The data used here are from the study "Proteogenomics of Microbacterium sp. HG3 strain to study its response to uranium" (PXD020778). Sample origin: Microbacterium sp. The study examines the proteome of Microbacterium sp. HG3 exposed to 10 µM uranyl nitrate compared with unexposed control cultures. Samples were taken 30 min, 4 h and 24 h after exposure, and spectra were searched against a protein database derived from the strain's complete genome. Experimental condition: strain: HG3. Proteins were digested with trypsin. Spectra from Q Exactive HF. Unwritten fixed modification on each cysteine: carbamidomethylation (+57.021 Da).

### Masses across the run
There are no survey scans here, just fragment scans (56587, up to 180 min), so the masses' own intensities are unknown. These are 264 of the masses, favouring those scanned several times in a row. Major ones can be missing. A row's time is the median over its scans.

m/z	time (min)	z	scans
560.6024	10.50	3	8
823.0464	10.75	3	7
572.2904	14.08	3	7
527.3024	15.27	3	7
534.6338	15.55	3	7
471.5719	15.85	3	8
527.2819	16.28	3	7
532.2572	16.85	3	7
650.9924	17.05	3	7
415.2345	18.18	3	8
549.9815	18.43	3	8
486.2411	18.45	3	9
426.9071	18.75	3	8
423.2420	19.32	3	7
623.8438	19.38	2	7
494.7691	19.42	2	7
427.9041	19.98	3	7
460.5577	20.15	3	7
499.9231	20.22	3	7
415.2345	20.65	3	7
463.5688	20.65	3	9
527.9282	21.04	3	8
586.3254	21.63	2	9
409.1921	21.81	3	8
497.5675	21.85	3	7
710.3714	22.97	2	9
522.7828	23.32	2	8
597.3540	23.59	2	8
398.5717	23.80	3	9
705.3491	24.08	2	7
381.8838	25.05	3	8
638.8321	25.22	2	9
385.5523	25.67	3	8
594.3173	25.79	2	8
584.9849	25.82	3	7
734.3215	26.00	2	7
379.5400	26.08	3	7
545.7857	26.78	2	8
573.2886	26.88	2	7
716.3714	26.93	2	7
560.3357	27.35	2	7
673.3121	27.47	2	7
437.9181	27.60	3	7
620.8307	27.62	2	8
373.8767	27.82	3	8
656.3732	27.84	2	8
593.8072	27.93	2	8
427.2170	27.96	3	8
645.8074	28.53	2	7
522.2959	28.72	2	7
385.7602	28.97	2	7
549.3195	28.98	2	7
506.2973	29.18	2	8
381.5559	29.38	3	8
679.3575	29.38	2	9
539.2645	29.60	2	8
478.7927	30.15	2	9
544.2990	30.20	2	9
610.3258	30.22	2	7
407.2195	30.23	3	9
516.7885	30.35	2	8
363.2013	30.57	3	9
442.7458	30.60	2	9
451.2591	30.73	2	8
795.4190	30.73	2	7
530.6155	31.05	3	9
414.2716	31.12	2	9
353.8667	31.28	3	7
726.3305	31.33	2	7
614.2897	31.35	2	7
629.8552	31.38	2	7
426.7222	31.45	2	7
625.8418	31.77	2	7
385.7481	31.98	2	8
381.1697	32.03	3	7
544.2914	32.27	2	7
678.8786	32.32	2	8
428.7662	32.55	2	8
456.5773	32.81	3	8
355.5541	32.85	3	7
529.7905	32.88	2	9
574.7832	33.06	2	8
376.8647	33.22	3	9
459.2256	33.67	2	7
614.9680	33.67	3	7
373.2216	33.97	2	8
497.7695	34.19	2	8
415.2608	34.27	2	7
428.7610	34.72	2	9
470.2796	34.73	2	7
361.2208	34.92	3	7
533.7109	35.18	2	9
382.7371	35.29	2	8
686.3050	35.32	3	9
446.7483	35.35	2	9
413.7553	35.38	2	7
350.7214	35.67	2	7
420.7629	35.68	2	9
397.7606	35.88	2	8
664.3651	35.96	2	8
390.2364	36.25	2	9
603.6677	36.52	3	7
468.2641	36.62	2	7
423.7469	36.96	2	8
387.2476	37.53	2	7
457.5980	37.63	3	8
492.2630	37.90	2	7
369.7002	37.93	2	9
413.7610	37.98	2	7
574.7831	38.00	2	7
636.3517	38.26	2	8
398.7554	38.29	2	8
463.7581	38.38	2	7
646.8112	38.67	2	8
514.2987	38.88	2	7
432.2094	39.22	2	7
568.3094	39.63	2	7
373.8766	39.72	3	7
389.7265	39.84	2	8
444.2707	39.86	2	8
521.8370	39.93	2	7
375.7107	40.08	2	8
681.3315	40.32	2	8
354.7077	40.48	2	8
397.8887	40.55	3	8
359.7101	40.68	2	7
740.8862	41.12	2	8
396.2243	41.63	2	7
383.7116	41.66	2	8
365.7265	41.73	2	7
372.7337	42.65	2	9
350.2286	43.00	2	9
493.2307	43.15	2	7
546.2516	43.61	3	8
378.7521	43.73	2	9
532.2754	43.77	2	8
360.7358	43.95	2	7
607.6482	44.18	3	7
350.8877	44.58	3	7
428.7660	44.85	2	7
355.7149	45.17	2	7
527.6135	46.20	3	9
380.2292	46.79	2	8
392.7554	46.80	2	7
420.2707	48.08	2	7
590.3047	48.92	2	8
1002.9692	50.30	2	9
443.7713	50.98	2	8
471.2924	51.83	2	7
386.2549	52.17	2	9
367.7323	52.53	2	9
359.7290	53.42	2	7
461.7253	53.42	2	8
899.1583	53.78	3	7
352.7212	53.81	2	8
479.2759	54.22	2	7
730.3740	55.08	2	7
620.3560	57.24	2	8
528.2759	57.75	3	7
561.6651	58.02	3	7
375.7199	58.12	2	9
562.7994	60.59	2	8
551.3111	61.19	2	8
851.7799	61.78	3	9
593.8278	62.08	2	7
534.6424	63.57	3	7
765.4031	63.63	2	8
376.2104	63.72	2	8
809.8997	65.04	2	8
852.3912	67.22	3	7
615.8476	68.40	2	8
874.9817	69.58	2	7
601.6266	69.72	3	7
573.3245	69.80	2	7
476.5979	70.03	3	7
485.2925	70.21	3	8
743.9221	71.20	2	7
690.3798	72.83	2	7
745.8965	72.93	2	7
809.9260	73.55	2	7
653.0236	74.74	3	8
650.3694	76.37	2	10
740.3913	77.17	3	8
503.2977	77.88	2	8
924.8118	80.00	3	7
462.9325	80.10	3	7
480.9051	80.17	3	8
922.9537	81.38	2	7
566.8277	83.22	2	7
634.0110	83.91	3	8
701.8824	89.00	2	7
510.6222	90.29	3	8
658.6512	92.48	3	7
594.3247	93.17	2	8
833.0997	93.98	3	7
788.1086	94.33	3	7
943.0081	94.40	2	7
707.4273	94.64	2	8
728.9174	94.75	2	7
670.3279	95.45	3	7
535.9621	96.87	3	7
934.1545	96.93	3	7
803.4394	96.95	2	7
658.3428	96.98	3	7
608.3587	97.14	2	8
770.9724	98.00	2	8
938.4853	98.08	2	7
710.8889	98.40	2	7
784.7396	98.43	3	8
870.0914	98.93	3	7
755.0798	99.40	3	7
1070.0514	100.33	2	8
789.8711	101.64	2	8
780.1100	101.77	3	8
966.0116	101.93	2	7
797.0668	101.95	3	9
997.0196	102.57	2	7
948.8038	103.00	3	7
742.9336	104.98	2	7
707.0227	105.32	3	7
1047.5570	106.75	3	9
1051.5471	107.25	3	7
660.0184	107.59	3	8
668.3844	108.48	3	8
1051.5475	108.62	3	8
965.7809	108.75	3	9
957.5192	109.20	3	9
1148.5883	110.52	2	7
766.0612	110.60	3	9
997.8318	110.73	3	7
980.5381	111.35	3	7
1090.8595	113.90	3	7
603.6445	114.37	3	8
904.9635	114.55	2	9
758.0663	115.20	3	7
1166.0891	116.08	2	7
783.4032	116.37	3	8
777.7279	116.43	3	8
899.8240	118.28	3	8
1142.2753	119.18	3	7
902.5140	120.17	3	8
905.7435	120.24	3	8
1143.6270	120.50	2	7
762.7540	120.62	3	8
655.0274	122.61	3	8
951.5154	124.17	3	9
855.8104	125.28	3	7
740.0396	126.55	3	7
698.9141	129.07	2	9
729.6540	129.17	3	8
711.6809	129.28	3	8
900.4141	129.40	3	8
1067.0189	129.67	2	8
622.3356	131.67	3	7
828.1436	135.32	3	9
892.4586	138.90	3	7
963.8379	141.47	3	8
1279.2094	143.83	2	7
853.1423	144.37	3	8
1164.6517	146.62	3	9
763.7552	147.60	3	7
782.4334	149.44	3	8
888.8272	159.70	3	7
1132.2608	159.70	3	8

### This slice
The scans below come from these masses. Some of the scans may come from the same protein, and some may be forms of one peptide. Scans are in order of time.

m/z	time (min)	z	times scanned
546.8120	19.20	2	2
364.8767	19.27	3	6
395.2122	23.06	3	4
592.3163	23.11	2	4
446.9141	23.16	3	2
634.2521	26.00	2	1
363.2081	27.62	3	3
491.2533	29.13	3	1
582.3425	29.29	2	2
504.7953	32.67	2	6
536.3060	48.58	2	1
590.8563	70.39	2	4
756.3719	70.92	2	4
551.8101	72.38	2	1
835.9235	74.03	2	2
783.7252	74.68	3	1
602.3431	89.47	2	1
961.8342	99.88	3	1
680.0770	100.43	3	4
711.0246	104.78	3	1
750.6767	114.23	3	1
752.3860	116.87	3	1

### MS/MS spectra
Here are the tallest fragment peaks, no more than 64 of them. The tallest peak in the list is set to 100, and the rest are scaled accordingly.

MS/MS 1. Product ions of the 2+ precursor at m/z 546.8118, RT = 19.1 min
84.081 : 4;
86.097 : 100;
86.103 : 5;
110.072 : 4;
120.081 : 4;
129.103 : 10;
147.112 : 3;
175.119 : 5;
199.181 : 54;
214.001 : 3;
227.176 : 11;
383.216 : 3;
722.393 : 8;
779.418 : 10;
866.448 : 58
Top candidate: IISGPEIHAR - 0.99
Source protein: Ribonuclease J (NMQ05_10300, A0ACD4B1R2, Microbacterium maritypicum)
Ions assigned: 86.097 immonium L/I | 110.072 immonium H | 175.119 y1 | 199.181 a2 | 227.176 b2 | 383.216 y3 | 722.393 y6 | 779.418 y7 | 866.448 y8

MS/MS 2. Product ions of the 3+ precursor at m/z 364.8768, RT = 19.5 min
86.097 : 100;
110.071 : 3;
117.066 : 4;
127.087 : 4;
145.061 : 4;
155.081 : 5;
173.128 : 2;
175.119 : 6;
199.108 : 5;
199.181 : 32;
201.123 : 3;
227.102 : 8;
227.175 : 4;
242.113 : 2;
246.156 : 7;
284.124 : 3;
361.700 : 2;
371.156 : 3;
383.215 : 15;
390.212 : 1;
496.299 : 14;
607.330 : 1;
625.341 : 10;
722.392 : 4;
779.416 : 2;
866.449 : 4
The same neutral mass as scan 1, in a different charge state and at about the same time. Recurring here: scan 1's b2, y1, y3, y6, y7 and y8.
Top candidate: IISGPEIHAR - 0.99
Source protein: Ribonuclease J (NMQ05_10300, A0ACD4B1R2, Microbacterium maritypicum)
Ions assigned: 86.097 immonium L/I | 110.071 immonium H | 117.066 internal-SG-CO | 127.087 internal-GP-CO | 145.061 internal-SG | 155.081 internal-GP | 173.128 internal-IS-CO | 175.119 y1 | 199.108 internal-PE-CO | 199.181 a2 | 201.123 internal-IS | 227.102 internal-PE | 227.175 b2 | 242.113 internal-SGP | 246.156 y2 | 284.124 internal-GPE | 361.700 y6²⁺ | 371.156 internal-SGPE | 383.215 y3 | 390.212 y7²⁺ | 496.299 y4 | 607.330 y5-H2O | 625.341 y5 | 722.392 y6 | 779.416 y7 | 866.449 y8

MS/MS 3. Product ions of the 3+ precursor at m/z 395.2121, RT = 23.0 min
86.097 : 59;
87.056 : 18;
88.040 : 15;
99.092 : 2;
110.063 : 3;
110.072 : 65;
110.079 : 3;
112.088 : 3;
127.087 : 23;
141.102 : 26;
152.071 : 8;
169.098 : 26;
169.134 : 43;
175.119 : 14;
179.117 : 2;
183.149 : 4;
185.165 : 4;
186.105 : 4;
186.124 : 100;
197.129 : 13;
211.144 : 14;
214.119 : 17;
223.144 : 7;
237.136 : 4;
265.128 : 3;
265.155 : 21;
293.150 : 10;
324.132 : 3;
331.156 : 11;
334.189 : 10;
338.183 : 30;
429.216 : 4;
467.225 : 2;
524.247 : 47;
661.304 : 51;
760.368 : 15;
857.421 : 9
Top candidate: NVLPVHGEYR - 0.99
Source protein: Ribonuclease J (NMQ05_10300, A0ACD4B1R2, Microbacterium maritypicum)
Ions assigned: 86.097 immonium L/I | 87.056 a1 | 110.072 immonium H | 112.088 immonium R-NH3 | 169.134 internal-PV-CO | 175.119 y1 | 183.149 internal-LP-CO | 186.124 a2 | 197.129 internal-PV | 211.144 internal-LP | 214.119 b2 | 237.136 internal-VH | 324.132 internal-HGE | 331.156 y5²⁺ | 334.189 internal-PVH | 338.183 y2 | 429.216 y7²⁺ | 467.225 y3 | 524.247 y4 | 661.304 y5 | 760.368 y6 | 857.421 y7

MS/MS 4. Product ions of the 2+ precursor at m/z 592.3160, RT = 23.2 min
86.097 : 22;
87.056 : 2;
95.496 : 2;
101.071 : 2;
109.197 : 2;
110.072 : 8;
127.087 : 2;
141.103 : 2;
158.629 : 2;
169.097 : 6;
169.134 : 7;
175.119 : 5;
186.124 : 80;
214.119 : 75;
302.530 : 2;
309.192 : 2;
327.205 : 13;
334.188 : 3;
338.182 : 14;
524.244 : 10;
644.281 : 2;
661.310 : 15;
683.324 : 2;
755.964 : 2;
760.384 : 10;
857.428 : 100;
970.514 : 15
Same neutral mass as scan 3, at another charge and at about the same time. Shared peaks include that scan's b2, y1, y2, y4, y5, y6 and y7.
Top candidate: NVLPVHGEYR - 0.99
Source protein: Ribonuclease J (NMQ05_10300, A0ACD4B1R2, Microbacterium maritypicum)
Ions assigned: 86.097 immonium L/I | 87.056 a1 | 110.072 immonium H | 175.119 y1 | 186.124 a2 | 214.119 b2 | 309.192 b3-H2O | 327.205 b3 | 334.188 internal-PVH | 338.182 y2 | 524.244 y4 | 644.281 y5-NH3 | 661.310 y5 | 760.384 y6 | 857.428 y7 | 970.514 y8

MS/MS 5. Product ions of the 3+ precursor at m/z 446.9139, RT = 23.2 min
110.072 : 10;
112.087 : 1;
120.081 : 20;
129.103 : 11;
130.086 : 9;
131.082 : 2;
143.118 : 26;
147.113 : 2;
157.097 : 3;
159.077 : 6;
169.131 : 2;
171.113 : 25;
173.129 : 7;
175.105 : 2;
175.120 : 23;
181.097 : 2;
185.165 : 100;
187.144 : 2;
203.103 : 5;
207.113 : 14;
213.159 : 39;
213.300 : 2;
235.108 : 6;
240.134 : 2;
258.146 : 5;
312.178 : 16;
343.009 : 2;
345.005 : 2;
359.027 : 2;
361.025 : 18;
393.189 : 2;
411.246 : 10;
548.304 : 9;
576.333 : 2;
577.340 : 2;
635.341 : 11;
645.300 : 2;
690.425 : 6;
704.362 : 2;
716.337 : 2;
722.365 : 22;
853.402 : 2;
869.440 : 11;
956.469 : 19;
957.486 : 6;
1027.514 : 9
Top candidate: VIVASFSSHVHR - 0.99
Source protein: Ribonuclease J (NMQ05_10300, A0ACD4B1R2, Microbacterium maritypicum)
Ions assigned: 110.072 immonium H | 112.087 immonium R-NH3 | 120.081 immonium F | 131.082 internal-AS-CO | 143.118 internal-VA-CO | 159.077 internal-AS | 171.113 internal-VA | 175.120 y1 | 185.165 a2 | 207.113 internal-SF-CO | 213.159 b2 | 235.108 internal-SF | 240.134 internal-VAS-H2O | 258.146 internal-VAS | 312.178 y2 | 411.246 y3 | 548.304 y4 | 635.341 y5 | 704.362 y6-H2O | 722.365 y6 | 869.440 y7 | 956.469 y8 | 1027.514 y9

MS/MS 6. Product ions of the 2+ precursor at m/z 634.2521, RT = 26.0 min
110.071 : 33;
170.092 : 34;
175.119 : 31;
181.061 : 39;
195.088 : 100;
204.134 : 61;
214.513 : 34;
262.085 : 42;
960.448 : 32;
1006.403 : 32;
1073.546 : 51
Top candidate: NM(ox)TM(ox)FEYDGK - 0.60; alternatively none of these - 0.40
Source protein: Ribonuclease J (NMQ05_10300, A0ACD4B1R2, Microbacterium maritypicum), if the peptide is right
Ions assigned: 204.134 y2 | 262.085 b2 | 1006.403 y8

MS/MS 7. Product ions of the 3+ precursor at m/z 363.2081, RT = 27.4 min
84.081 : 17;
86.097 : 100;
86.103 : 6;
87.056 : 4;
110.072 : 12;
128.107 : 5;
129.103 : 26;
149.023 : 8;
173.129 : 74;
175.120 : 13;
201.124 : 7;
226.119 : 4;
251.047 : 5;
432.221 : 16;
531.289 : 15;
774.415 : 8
Top candidate: SILDKVQER - 0.99
Source protein: Type III polyketide synthase (NMQ05_07035, A0ACD4B9F7, Microbacterium maritypicum)
Ions assigned: 84.081 immonium K-NH3 | 86.097 immonium L/I | 173.129 a2 | 175.120 y1 | 201.124 b2 | 432.221 y3 | 531.289 y4 | 774.415 y6

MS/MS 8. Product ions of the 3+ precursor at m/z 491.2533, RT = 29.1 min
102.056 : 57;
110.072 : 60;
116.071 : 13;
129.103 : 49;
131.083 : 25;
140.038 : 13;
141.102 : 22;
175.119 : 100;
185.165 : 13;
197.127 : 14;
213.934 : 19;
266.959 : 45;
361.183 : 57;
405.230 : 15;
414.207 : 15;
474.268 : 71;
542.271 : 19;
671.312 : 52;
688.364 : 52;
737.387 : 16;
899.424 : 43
Top candidate: REQQELDVIGER - 0.99
Ions assigned: 102.056 immonium E | 175.119 y1 | 361.183 y3 | 414.207 b3 | 474.268 y4 | 542.271 b4 | 671.312 b5 | 688.364 y6 | 899.424 b7

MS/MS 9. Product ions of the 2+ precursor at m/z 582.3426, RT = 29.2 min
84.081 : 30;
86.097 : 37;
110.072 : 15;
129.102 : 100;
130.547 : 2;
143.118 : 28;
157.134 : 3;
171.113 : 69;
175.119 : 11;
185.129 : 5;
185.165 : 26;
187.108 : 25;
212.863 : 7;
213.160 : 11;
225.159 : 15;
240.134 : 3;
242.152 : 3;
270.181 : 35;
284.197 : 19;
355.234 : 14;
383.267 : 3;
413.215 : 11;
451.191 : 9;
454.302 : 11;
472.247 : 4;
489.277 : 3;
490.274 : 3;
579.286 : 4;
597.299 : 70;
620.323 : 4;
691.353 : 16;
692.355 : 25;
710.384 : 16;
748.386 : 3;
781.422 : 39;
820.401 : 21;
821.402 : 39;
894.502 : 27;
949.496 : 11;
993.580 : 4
Top candidate: VAVIAIPSHEK - 0.99
Ions assigned: 84.081 immonium K-NH3 | 86.097 immonium L/I | 110.072 immonium H | 129.102 y1-H2O | 143.118 a2 | 157.134 internal-IA-CO | 171.113 b2 | 185.129 internal-IA | 185.165 internal-VI-CO | 213.160 internal-VI | 270.181 b3 | 284.197 internal-AVI | 355.234 internal-AVIA | 383.267 b4 | 413.215 y3 | 451.191 internal-PSHE | 454.302 b5 | 579.286 y5-H2O | 597.299 y5 | 710.384 y6 | 781.422 y7 | 894.502 y8 | 993.580 y9
Probable second peptide in the scan: DVKEAMSNLR (2+), giving 175.119 y1 | 489.277 y4 | 620.323 y5 | 691.353 y6 | 820.401 y7

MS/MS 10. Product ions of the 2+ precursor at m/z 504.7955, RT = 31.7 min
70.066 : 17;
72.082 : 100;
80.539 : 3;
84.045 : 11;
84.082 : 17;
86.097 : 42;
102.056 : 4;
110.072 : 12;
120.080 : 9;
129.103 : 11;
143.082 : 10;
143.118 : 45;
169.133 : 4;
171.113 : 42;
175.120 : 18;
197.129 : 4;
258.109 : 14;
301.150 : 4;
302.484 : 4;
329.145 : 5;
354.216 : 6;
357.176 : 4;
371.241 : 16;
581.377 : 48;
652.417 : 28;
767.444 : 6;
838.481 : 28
Top candidate: VAADAPIPVR - 0.99
Source protein: Glycosyltransferase family 2 protein (F6W70_12285, A0AAD3X2A7, Microbacterium maritypicum)
Ions assigned: 70.066 immonium P | 72.082 immonium V | 86.097 immonium L/I | 143.082 internal-AA | 143.118 a2 | 169.133 internal-PV-CO | 171.113 b2 | 175.120 y1 | 197.129 internal-PV | 258.109 internal-AAD | 329.145 internal-AADA | 354.216 y3-NH3 | 357.176 b4 | 371.241 y3 | 581.377 y5 | 652.417 y6 | 767.444 y7 | 838.481 y8

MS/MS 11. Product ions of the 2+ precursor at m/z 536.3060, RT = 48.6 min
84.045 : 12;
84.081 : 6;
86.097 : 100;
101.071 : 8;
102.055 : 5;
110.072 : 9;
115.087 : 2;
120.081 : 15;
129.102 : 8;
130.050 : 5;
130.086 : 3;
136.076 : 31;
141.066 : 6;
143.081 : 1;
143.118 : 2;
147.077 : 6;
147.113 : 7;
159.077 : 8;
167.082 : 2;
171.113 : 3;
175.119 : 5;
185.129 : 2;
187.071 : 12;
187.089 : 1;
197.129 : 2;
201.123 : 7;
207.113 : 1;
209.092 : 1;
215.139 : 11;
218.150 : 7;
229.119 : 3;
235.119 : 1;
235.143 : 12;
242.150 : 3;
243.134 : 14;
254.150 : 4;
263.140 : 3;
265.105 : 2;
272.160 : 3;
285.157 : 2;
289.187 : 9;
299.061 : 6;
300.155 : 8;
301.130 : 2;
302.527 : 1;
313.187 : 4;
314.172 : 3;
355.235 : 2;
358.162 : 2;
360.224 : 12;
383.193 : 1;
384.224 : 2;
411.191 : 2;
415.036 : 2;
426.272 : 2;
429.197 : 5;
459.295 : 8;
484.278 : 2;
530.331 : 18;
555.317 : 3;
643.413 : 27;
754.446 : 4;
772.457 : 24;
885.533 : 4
Top candidate: ADIELAVAAAK - 0.99
Ions assigned: 84.045 immonium E-H2O | 84.081 immonium K-NH3 | 86.097 immonium L/I | 102.055 immonium E | 115.087 internal-AA-CO | 129.102 y1-H2O | 130.086 y1-NH3 | 143.081 internal-AA | 143.118 internal-AV-CO | 147.113 y1 | 159.077 a2 | 171.113 internal-AV | 185.129 internal-LA | 187.071 b2 | 201.123 y2-NH3 | 215.139 internal-IE-CO | 218.150 y2 | 229.119 internal-DI | 242.150 internal-AVA | 243.134 internal-IE | 272.160 a3 | 289.187 y3 | 300.155 b3 | 313.187 internal-AVAA | 314.172 internal-ELA | 355.235 internal-LAVA | 358.162 internal-DIE | 360.224 y4 | 411.191 b4-H2O | 429.197 b4 | 459.295 y5 | 530.331 y6 | 643.413 y7 | 754.446 y8-H2O | 772.457 y8 | 885.533 y9

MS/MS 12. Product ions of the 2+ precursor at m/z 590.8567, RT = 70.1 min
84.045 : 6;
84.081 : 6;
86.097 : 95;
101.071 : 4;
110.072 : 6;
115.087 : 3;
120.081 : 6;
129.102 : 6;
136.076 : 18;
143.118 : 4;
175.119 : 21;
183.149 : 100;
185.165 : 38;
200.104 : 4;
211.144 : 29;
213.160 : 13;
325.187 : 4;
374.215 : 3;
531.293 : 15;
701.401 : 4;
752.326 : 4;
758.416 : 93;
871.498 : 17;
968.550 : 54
Top candidate: VIPIGGLGEIGR - 0.99
Source protein: Ribonuclease J (NMQ05_10300, A0ACD4B1R2, Microbacterium maritypicum)
Ions assigned: 84.045 immonium E-H2O | 86.097 immonium L/I | 175.119 y1 | 183.149 internal-IP-CO | 185.165 a2 | 211.144 internal-IP | 213.160 b2 | 325.187 internal-PIGG | 531.293 y5 | 701.401 y7 | 758.416 y8 | 871.498 y9 | 968.550 y10

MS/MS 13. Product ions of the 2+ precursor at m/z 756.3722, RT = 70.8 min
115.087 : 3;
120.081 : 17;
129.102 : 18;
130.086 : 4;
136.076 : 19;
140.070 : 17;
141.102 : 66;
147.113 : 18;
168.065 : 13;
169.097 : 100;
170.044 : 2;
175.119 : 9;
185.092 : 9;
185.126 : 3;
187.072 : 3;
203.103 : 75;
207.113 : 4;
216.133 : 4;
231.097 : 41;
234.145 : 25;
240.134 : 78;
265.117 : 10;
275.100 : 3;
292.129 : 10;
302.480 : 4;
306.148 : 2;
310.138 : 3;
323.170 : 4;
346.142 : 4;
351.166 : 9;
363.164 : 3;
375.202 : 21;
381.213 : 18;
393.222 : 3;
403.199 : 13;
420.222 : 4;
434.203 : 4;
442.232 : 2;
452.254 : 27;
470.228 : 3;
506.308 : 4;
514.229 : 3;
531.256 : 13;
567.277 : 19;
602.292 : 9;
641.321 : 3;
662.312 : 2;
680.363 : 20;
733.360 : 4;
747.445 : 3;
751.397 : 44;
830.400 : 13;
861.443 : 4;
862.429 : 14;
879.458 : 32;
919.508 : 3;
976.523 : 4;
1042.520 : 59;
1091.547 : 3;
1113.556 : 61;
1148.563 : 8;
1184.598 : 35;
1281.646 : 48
Top candidate: TEPAAYQALDAFSK - 0.99
Source protein: Carboxymuconolactone decarboxylase family protein (PWF71_10350, A0AAJ5SM16, Microbacterium maritypicum)
Ions assigned: 120.081 immonium F | 129.102 y1-H2O | 130.086 y1-NH3 | 136.076 immonium Y | 141.102 internal-PA-CO | 147.113 y1 | 169.097 internal-PA | 187.072 internal-DA | 203.103 a2 | 216.133 y2-H2O | 231.097 b2 | 234.145 y2 | 240.134 internal-PAA | 292.129 internal-YQ | 310.138 b3-H2O | 363.164 internal-AYQ | 381.213 y3 | 403.199 internal-PAAY | 434.203 internal-AAYQ | 442.232 a5 | 452.254 y4 | 470.228 b5 | 531.256 internal-PAAYQ | 567.277 y5 | 602.292 internal-PAAYQA | 641.321 y12²⁺ | 680.363 y6 | 751.397 y7 | 861.443 y8-H2O | 862.429 y8-NH3 | 879.458 y8 | 1042.520 y9 | 1113.556 y10 | 1184.598 y11 | 1281.646 y12

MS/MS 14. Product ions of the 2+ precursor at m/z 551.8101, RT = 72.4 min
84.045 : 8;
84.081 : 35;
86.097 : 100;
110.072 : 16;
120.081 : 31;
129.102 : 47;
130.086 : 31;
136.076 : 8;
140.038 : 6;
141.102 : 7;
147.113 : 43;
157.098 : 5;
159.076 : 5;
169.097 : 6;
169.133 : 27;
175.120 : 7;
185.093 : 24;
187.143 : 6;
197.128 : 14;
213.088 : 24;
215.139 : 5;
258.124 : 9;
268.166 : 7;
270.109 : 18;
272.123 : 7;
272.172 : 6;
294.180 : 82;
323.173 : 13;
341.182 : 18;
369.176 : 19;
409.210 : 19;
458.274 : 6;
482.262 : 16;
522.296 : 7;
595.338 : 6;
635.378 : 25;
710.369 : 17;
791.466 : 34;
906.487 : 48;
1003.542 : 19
Top candidate: VPDGVLIDFK - 0.99
Source protein: Ribonuclease J (NMQ05_10300, A0ACD4B1R2, Microbacterium maritypicum)
Ions assigned: 84.081 immonium K-NH3 | 86.097 immonium L/I | 120.081 immonium F | 129.102 y1-H2O | 130.086 y1-NH3 | 147.113 y1 | 157.098 internal-GV | 169.133 a2 | 185.093 internal-PD-CO | 197.128 b2 | 213.088 internal-PD | 270.109 internal-PDG | 272.123 internal-DGV | 294.180 y2 | 341.182 a4 | 369.176 b4 | 409.210 y3 | 482.262 internal-PDGVL | 522.296 y4 | 635.378 y5 | 791.466 y7 | 906.487 y8 | 1003.542 y9

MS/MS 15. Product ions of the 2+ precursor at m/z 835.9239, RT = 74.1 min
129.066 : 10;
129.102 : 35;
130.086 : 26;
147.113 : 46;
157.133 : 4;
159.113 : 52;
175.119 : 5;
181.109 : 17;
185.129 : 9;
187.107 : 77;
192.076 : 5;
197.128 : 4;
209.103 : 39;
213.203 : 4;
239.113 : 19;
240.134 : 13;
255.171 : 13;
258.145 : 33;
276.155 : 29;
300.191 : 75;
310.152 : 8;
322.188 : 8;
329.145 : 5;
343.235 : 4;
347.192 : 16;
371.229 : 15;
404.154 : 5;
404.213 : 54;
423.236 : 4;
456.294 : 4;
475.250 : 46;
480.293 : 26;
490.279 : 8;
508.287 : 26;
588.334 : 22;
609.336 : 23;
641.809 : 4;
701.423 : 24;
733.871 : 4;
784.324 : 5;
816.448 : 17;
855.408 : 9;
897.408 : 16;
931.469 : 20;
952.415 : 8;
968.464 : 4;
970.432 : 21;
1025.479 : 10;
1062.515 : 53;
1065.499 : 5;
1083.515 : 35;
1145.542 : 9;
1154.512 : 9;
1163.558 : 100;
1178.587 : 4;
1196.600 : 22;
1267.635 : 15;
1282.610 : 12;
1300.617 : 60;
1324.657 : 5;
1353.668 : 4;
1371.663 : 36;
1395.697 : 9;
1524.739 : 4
Top candidate: SVIAHTMDDLLAGAEK - 0.99
Ions assigned: 129.066 internal-AG | 129.102 y1-H2O | 130.086 y1-NH3 | 147.113 y1 | 157.133 internal-IA-CO | 159.113 a2 | 181.109 internal-AH-CO | 185.129 internal-IA | 187.107 b2 | 209.103 internal-AH | 239.113 internal-HT | 258.145 y2-H2O | 276.155 y2 | 300.191 b3 | 310.152 internal-AHT | 322.188 internal-IAH | 329.145 internal-AGAE | 343.235 a4 | 347.192 y3 | 371.229 b4 | 404.213 y4 | 423.236 internal-IAHT | 475.250 y5 | 480.293 a5 | 490.279 b5-H2O | 508.287 b5 | 588.334 y6 | 609.336 b6 | 641.809 y12-H2O²⁺ | 701.423 y7 | 733.871 y14-H2O²⁺ | 816.448 y8 | 855.408 b8 | 931.469 y9 | 952.415 b9-H2O | 970.432 b9 | 1062.515 y10 | 1065.499 b10-H2O | 1083.515 b10 | 1145.542 y11-H2O | 1163.558 y11 | 1178.587 b11-H2O | 1196.600 b11 | 1267.635 b12 | 1282.610 y12-H2O | 1300.617 y12 | 1324.657 b13 | 1371.663 y13 | 1395.697 b14 | 1524.739 b15

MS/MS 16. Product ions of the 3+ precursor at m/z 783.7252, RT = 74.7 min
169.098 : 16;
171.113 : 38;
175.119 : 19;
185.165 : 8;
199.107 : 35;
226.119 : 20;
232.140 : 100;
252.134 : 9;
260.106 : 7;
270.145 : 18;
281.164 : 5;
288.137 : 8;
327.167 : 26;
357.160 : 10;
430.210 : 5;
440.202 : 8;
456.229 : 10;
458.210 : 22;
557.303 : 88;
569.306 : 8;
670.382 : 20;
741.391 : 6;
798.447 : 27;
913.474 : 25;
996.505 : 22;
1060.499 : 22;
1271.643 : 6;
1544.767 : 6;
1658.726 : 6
Top candidate: TPAGMVLATGDFKM(ox)DQLPLDGR - 0.99
Source protein: Ribonuclease J (NMQ05_10300, A0ACD4B1R2, Microbacterium maritypicum)
Ions assigned: 169.098 internal-PA | 171.113 a2 | 175.119 y1 | 199.107 b2 | 226.119 internal-PAG | 232.140 y2 | 252.134 b3-H2O | 260.106 internal-AGM | 270.145 b3 | 288.137 internal-GMV | 327.167 b4 | 357.160 internal-PAGM | 430.210 a5 | 440.202 b5-H2O | 456.229 internal-PAGMV | 458.210 b5 | 557.303 y5 | 670.382 y6 | 741.391 b8 | 798.447 y7 | 913.474 y8 | 996.505 y9-CH4SO | 1060.499 y9 | 1271.643 b13-H2O | 1544.767 y14-CH4SO

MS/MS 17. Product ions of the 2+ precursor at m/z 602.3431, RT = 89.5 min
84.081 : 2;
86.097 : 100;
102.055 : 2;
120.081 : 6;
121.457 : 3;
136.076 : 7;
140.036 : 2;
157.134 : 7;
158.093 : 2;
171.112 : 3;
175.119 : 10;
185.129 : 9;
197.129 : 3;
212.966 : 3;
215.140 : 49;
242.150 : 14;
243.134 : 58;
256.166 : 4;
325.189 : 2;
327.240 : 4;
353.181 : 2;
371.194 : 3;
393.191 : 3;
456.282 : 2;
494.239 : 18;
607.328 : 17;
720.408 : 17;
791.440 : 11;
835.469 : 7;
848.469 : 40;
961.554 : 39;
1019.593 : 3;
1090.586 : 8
Top candidate: IELGALLTMSR - 0.99
Ions assigned: 86.097 immonium L/I | 102.055 immonium E | 157.134 internal-AL-CO | 158.093 y1-NH3 | 171.112 internal-LG | 175.119 y1 | 185.129 internal-AL | 215.140 a2 | 242.150 internal-LGA | 243.134 b2 | 371.194 internal-ELGA | 393.191 y3 | 494.239 y4 | 607.328 y5 | 720.408 y6 | 791.440 y7 | 848.469 y8 | 961.554 y9 | 1090.586 y10

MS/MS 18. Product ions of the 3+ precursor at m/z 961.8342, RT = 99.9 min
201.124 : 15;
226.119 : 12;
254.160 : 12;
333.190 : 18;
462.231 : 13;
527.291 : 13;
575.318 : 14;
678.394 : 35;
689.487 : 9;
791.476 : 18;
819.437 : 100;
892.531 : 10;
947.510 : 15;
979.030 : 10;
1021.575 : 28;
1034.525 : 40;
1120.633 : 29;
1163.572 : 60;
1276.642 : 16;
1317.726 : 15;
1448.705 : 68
Top candidate: no reliable match

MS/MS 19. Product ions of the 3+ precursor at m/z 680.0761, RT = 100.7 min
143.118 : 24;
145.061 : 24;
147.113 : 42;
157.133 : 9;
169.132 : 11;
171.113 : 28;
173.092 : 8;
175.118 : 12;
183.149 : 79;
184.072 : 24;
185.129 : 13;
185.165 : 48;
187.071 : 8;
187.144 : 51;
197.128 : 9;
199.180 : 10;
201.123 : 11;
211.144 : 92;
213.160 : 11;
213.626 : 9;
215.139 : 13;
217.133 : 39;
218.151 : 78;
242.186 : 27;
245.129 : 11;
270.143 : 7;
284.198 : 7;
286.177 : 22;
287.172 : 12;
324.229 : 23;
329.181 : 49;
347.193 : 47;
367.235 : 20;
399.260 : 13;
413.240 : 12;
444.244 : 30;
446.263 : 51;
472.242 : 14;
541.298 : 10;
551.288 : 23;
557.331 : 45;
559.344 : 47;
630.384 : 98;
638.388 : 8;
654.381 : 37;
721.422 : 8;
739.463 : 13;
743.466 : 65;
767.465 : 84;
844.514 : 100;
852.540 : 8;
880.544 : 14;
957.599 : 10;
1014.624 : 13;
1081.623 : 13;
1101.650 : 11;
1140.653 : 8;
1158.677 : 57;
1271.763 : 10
Top candidate: LKSDIPLIGSGLTLALVEAK - 0.99
Source protein: Ribonuclease J (NMQ05_10300, A0ACD4B1R2, Microbacterium maritypicum)
Ions assigned: 143.118 internal-IG-CO | 145.061 internal-GS | 147.113 y1 | 157.133 internal-LA-CO | 171.113 internal-IG | 183.149 internal-IP-CO | 185.129 internal-LA | 185.165 internal-LV-CO | 187.144 internal-LT-CO | 197.128 internal-LT-H2O | 201.123 y2-NH3 | 211.144 internal-IP | 213.160 internal-LV | 215.139 internal-LT | 218.151 y2 | 242.186 b2 | 284.198 internal-LIG | 286.177 internal-TLA | 324.229 internal-IPL | 329.181 y3-H2O | 347.193 y3 | 399.260 internal-LTLA | 413.240 internal-ALVE | 444.244 b4 | 446.263 y4 | 557.331 b5 | 559.344 y5 | 630.384 y6 | 654.381 b6 | 743.466 y7 | 767.465 b7 | 844.514 y8 | 880.544 b8 | 957.599 y9 | 1014.624 y10 | 1081.623 b11 | 1101.650 y11 | 1140.653 y12-H2O | 1158.677 y12 | 1271.763 y13

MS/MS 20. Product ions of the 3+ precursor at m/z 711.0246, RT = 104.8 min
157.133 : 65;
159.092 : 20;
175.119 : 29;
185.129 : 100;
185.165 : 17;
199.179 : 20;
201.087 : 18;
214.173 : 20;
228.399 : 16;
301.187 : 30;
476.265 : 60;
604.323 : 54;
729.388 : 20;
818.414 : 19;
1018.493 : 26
Top candidate: ALAELQNMLEAEDVQGLMR - 0.90
Ions assigned: 157.133 a2 | 175.119 y1 | 185.129 b2 | 201.087 internal-AE | 476.265 y4 | 604.323 y5 | 818.414 y7 | 1018.493 y9

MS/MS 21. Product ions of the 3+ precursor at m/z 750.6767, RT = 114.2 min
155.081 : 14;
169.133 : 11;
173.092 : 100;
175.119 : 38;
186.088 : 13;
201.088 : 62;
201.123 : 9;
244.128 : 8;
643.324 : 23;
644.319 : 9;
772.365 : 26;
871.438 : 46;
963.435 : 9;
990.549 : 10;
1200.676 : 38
Top candidate: TAATCTQQDADEWLAGGPTTR - 0.60; alternatively none of these - 0.40
Source protein: Recombinase XerD (NMQ05_12975, A0ACD4B3K1, Microbacterium maritypicum), if the peptide is right
Ions assigned: 155.081 b2-H2O | 173.092 b2 | 175.119 y1 | 186.088 internal-AGG | 244.128 b3

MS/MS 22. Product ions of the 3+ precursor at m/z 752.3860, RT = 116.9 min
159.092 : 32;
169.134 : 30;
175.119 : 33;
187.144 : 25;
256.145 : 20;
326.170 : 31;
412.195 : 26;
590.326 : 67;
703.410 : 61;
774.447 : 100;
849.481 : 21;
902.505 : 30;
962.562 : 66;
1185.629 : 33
Top candidate: FGSDAPVAPLDPWQAISAAVSR - 0.90
Ions assigned: 159.092 immonium W | 175.119 y1 | 326.170 internal-PLD | 412.195 internal-PWQ | 590.326 y6 | 703.410 y7 | 774.447 y8 | 902.505 y9 | 1185.629 y11

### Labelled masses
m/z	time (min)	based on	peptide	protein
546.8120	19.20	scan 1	IISGPEIHAR	Ribonuclease J (A0ACD4B1R2)
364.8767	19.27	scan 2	IISGPEIHAR	Ribonuclease J (A0ACD4B1R2)
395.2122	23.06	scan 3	NVLPVHGEYR	Ribonuclease J (A0ACD4B1R2)
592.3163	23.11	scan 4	NVLPVHGEYR	Ribonuclease J (A0ACD4B1R2)
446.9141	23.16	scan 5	VIVASFSSHVHR	Ribonuclease J (A0ACD4B1R2)
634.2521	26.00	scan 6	NM(ox)TM(ox)FEYDGK (uncertain)	Ribonuclease J (A0ACD4B1R2), if the peptide is right
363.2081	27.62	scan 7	SILDKVQER	Type III polyketide synthase (A0ACD4B9F7)
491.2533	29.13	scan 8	REQQELDVIGER	-
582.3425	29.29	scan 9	VAVIAIPSHEK	-
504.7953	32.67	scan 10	VAADAPIPVR	Glycosyltransferase family 2 protein (A0AAD3X2A7)
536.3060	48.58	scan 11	ADIELAVAAAK	-
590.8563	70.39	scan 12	VIPIGGLGEIGR	Ribonuclease J (A0ACD4B1R2)
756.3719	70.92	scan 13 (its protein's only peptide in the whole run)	TEPAAYQALDAFSK	Carboxymuconolactone decarboxylase family protein (A0AAJ5SM16) (rests on one peptide)
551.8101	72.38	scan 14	VPDGVLIDFK	Ribonuclease J (A0ACD4B1R2)
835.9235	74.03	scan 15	SVIAHTMDDLLAGAEK	-
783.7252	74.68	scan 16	TPAGMVLATGDFKM(ox)DQLPLDGR	Ribonuclease J (A0ACD4B1R2)
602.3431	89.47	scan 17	IELGALLTMSR	-
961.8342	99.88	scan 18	no label	-
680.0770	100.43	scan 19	LKSDIPLIGSGLTLALVEAK	Ribonuclease J (A0ACD4B1R2)
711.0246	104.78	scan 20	ALAELQNMLEAEDVQGLMR	-
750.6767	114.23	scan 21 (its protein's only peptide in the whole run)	TAATCTQQDADEWLAGGPTTR (uncertain)	Recombinase XerD (A0ACD4B3K1), if the peptide is right (rests on one peptide)
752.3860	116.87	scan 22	FGSDAPVAPLDPWQAISAAVSR	-

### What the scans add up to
- Scans 1, 2, 3, 4, 5, 12, 14, 16 and 19: 7 peptides of Ribonuclease J (NMQ05_10300, A0ACD4B1R2, Microbacterium maritypicum). These scans cover residues 18-29, 96-115, 160-181, 233-244, 281-290, 391-400 and 486-495 of its 558 residues. Scan 6 may belong here too.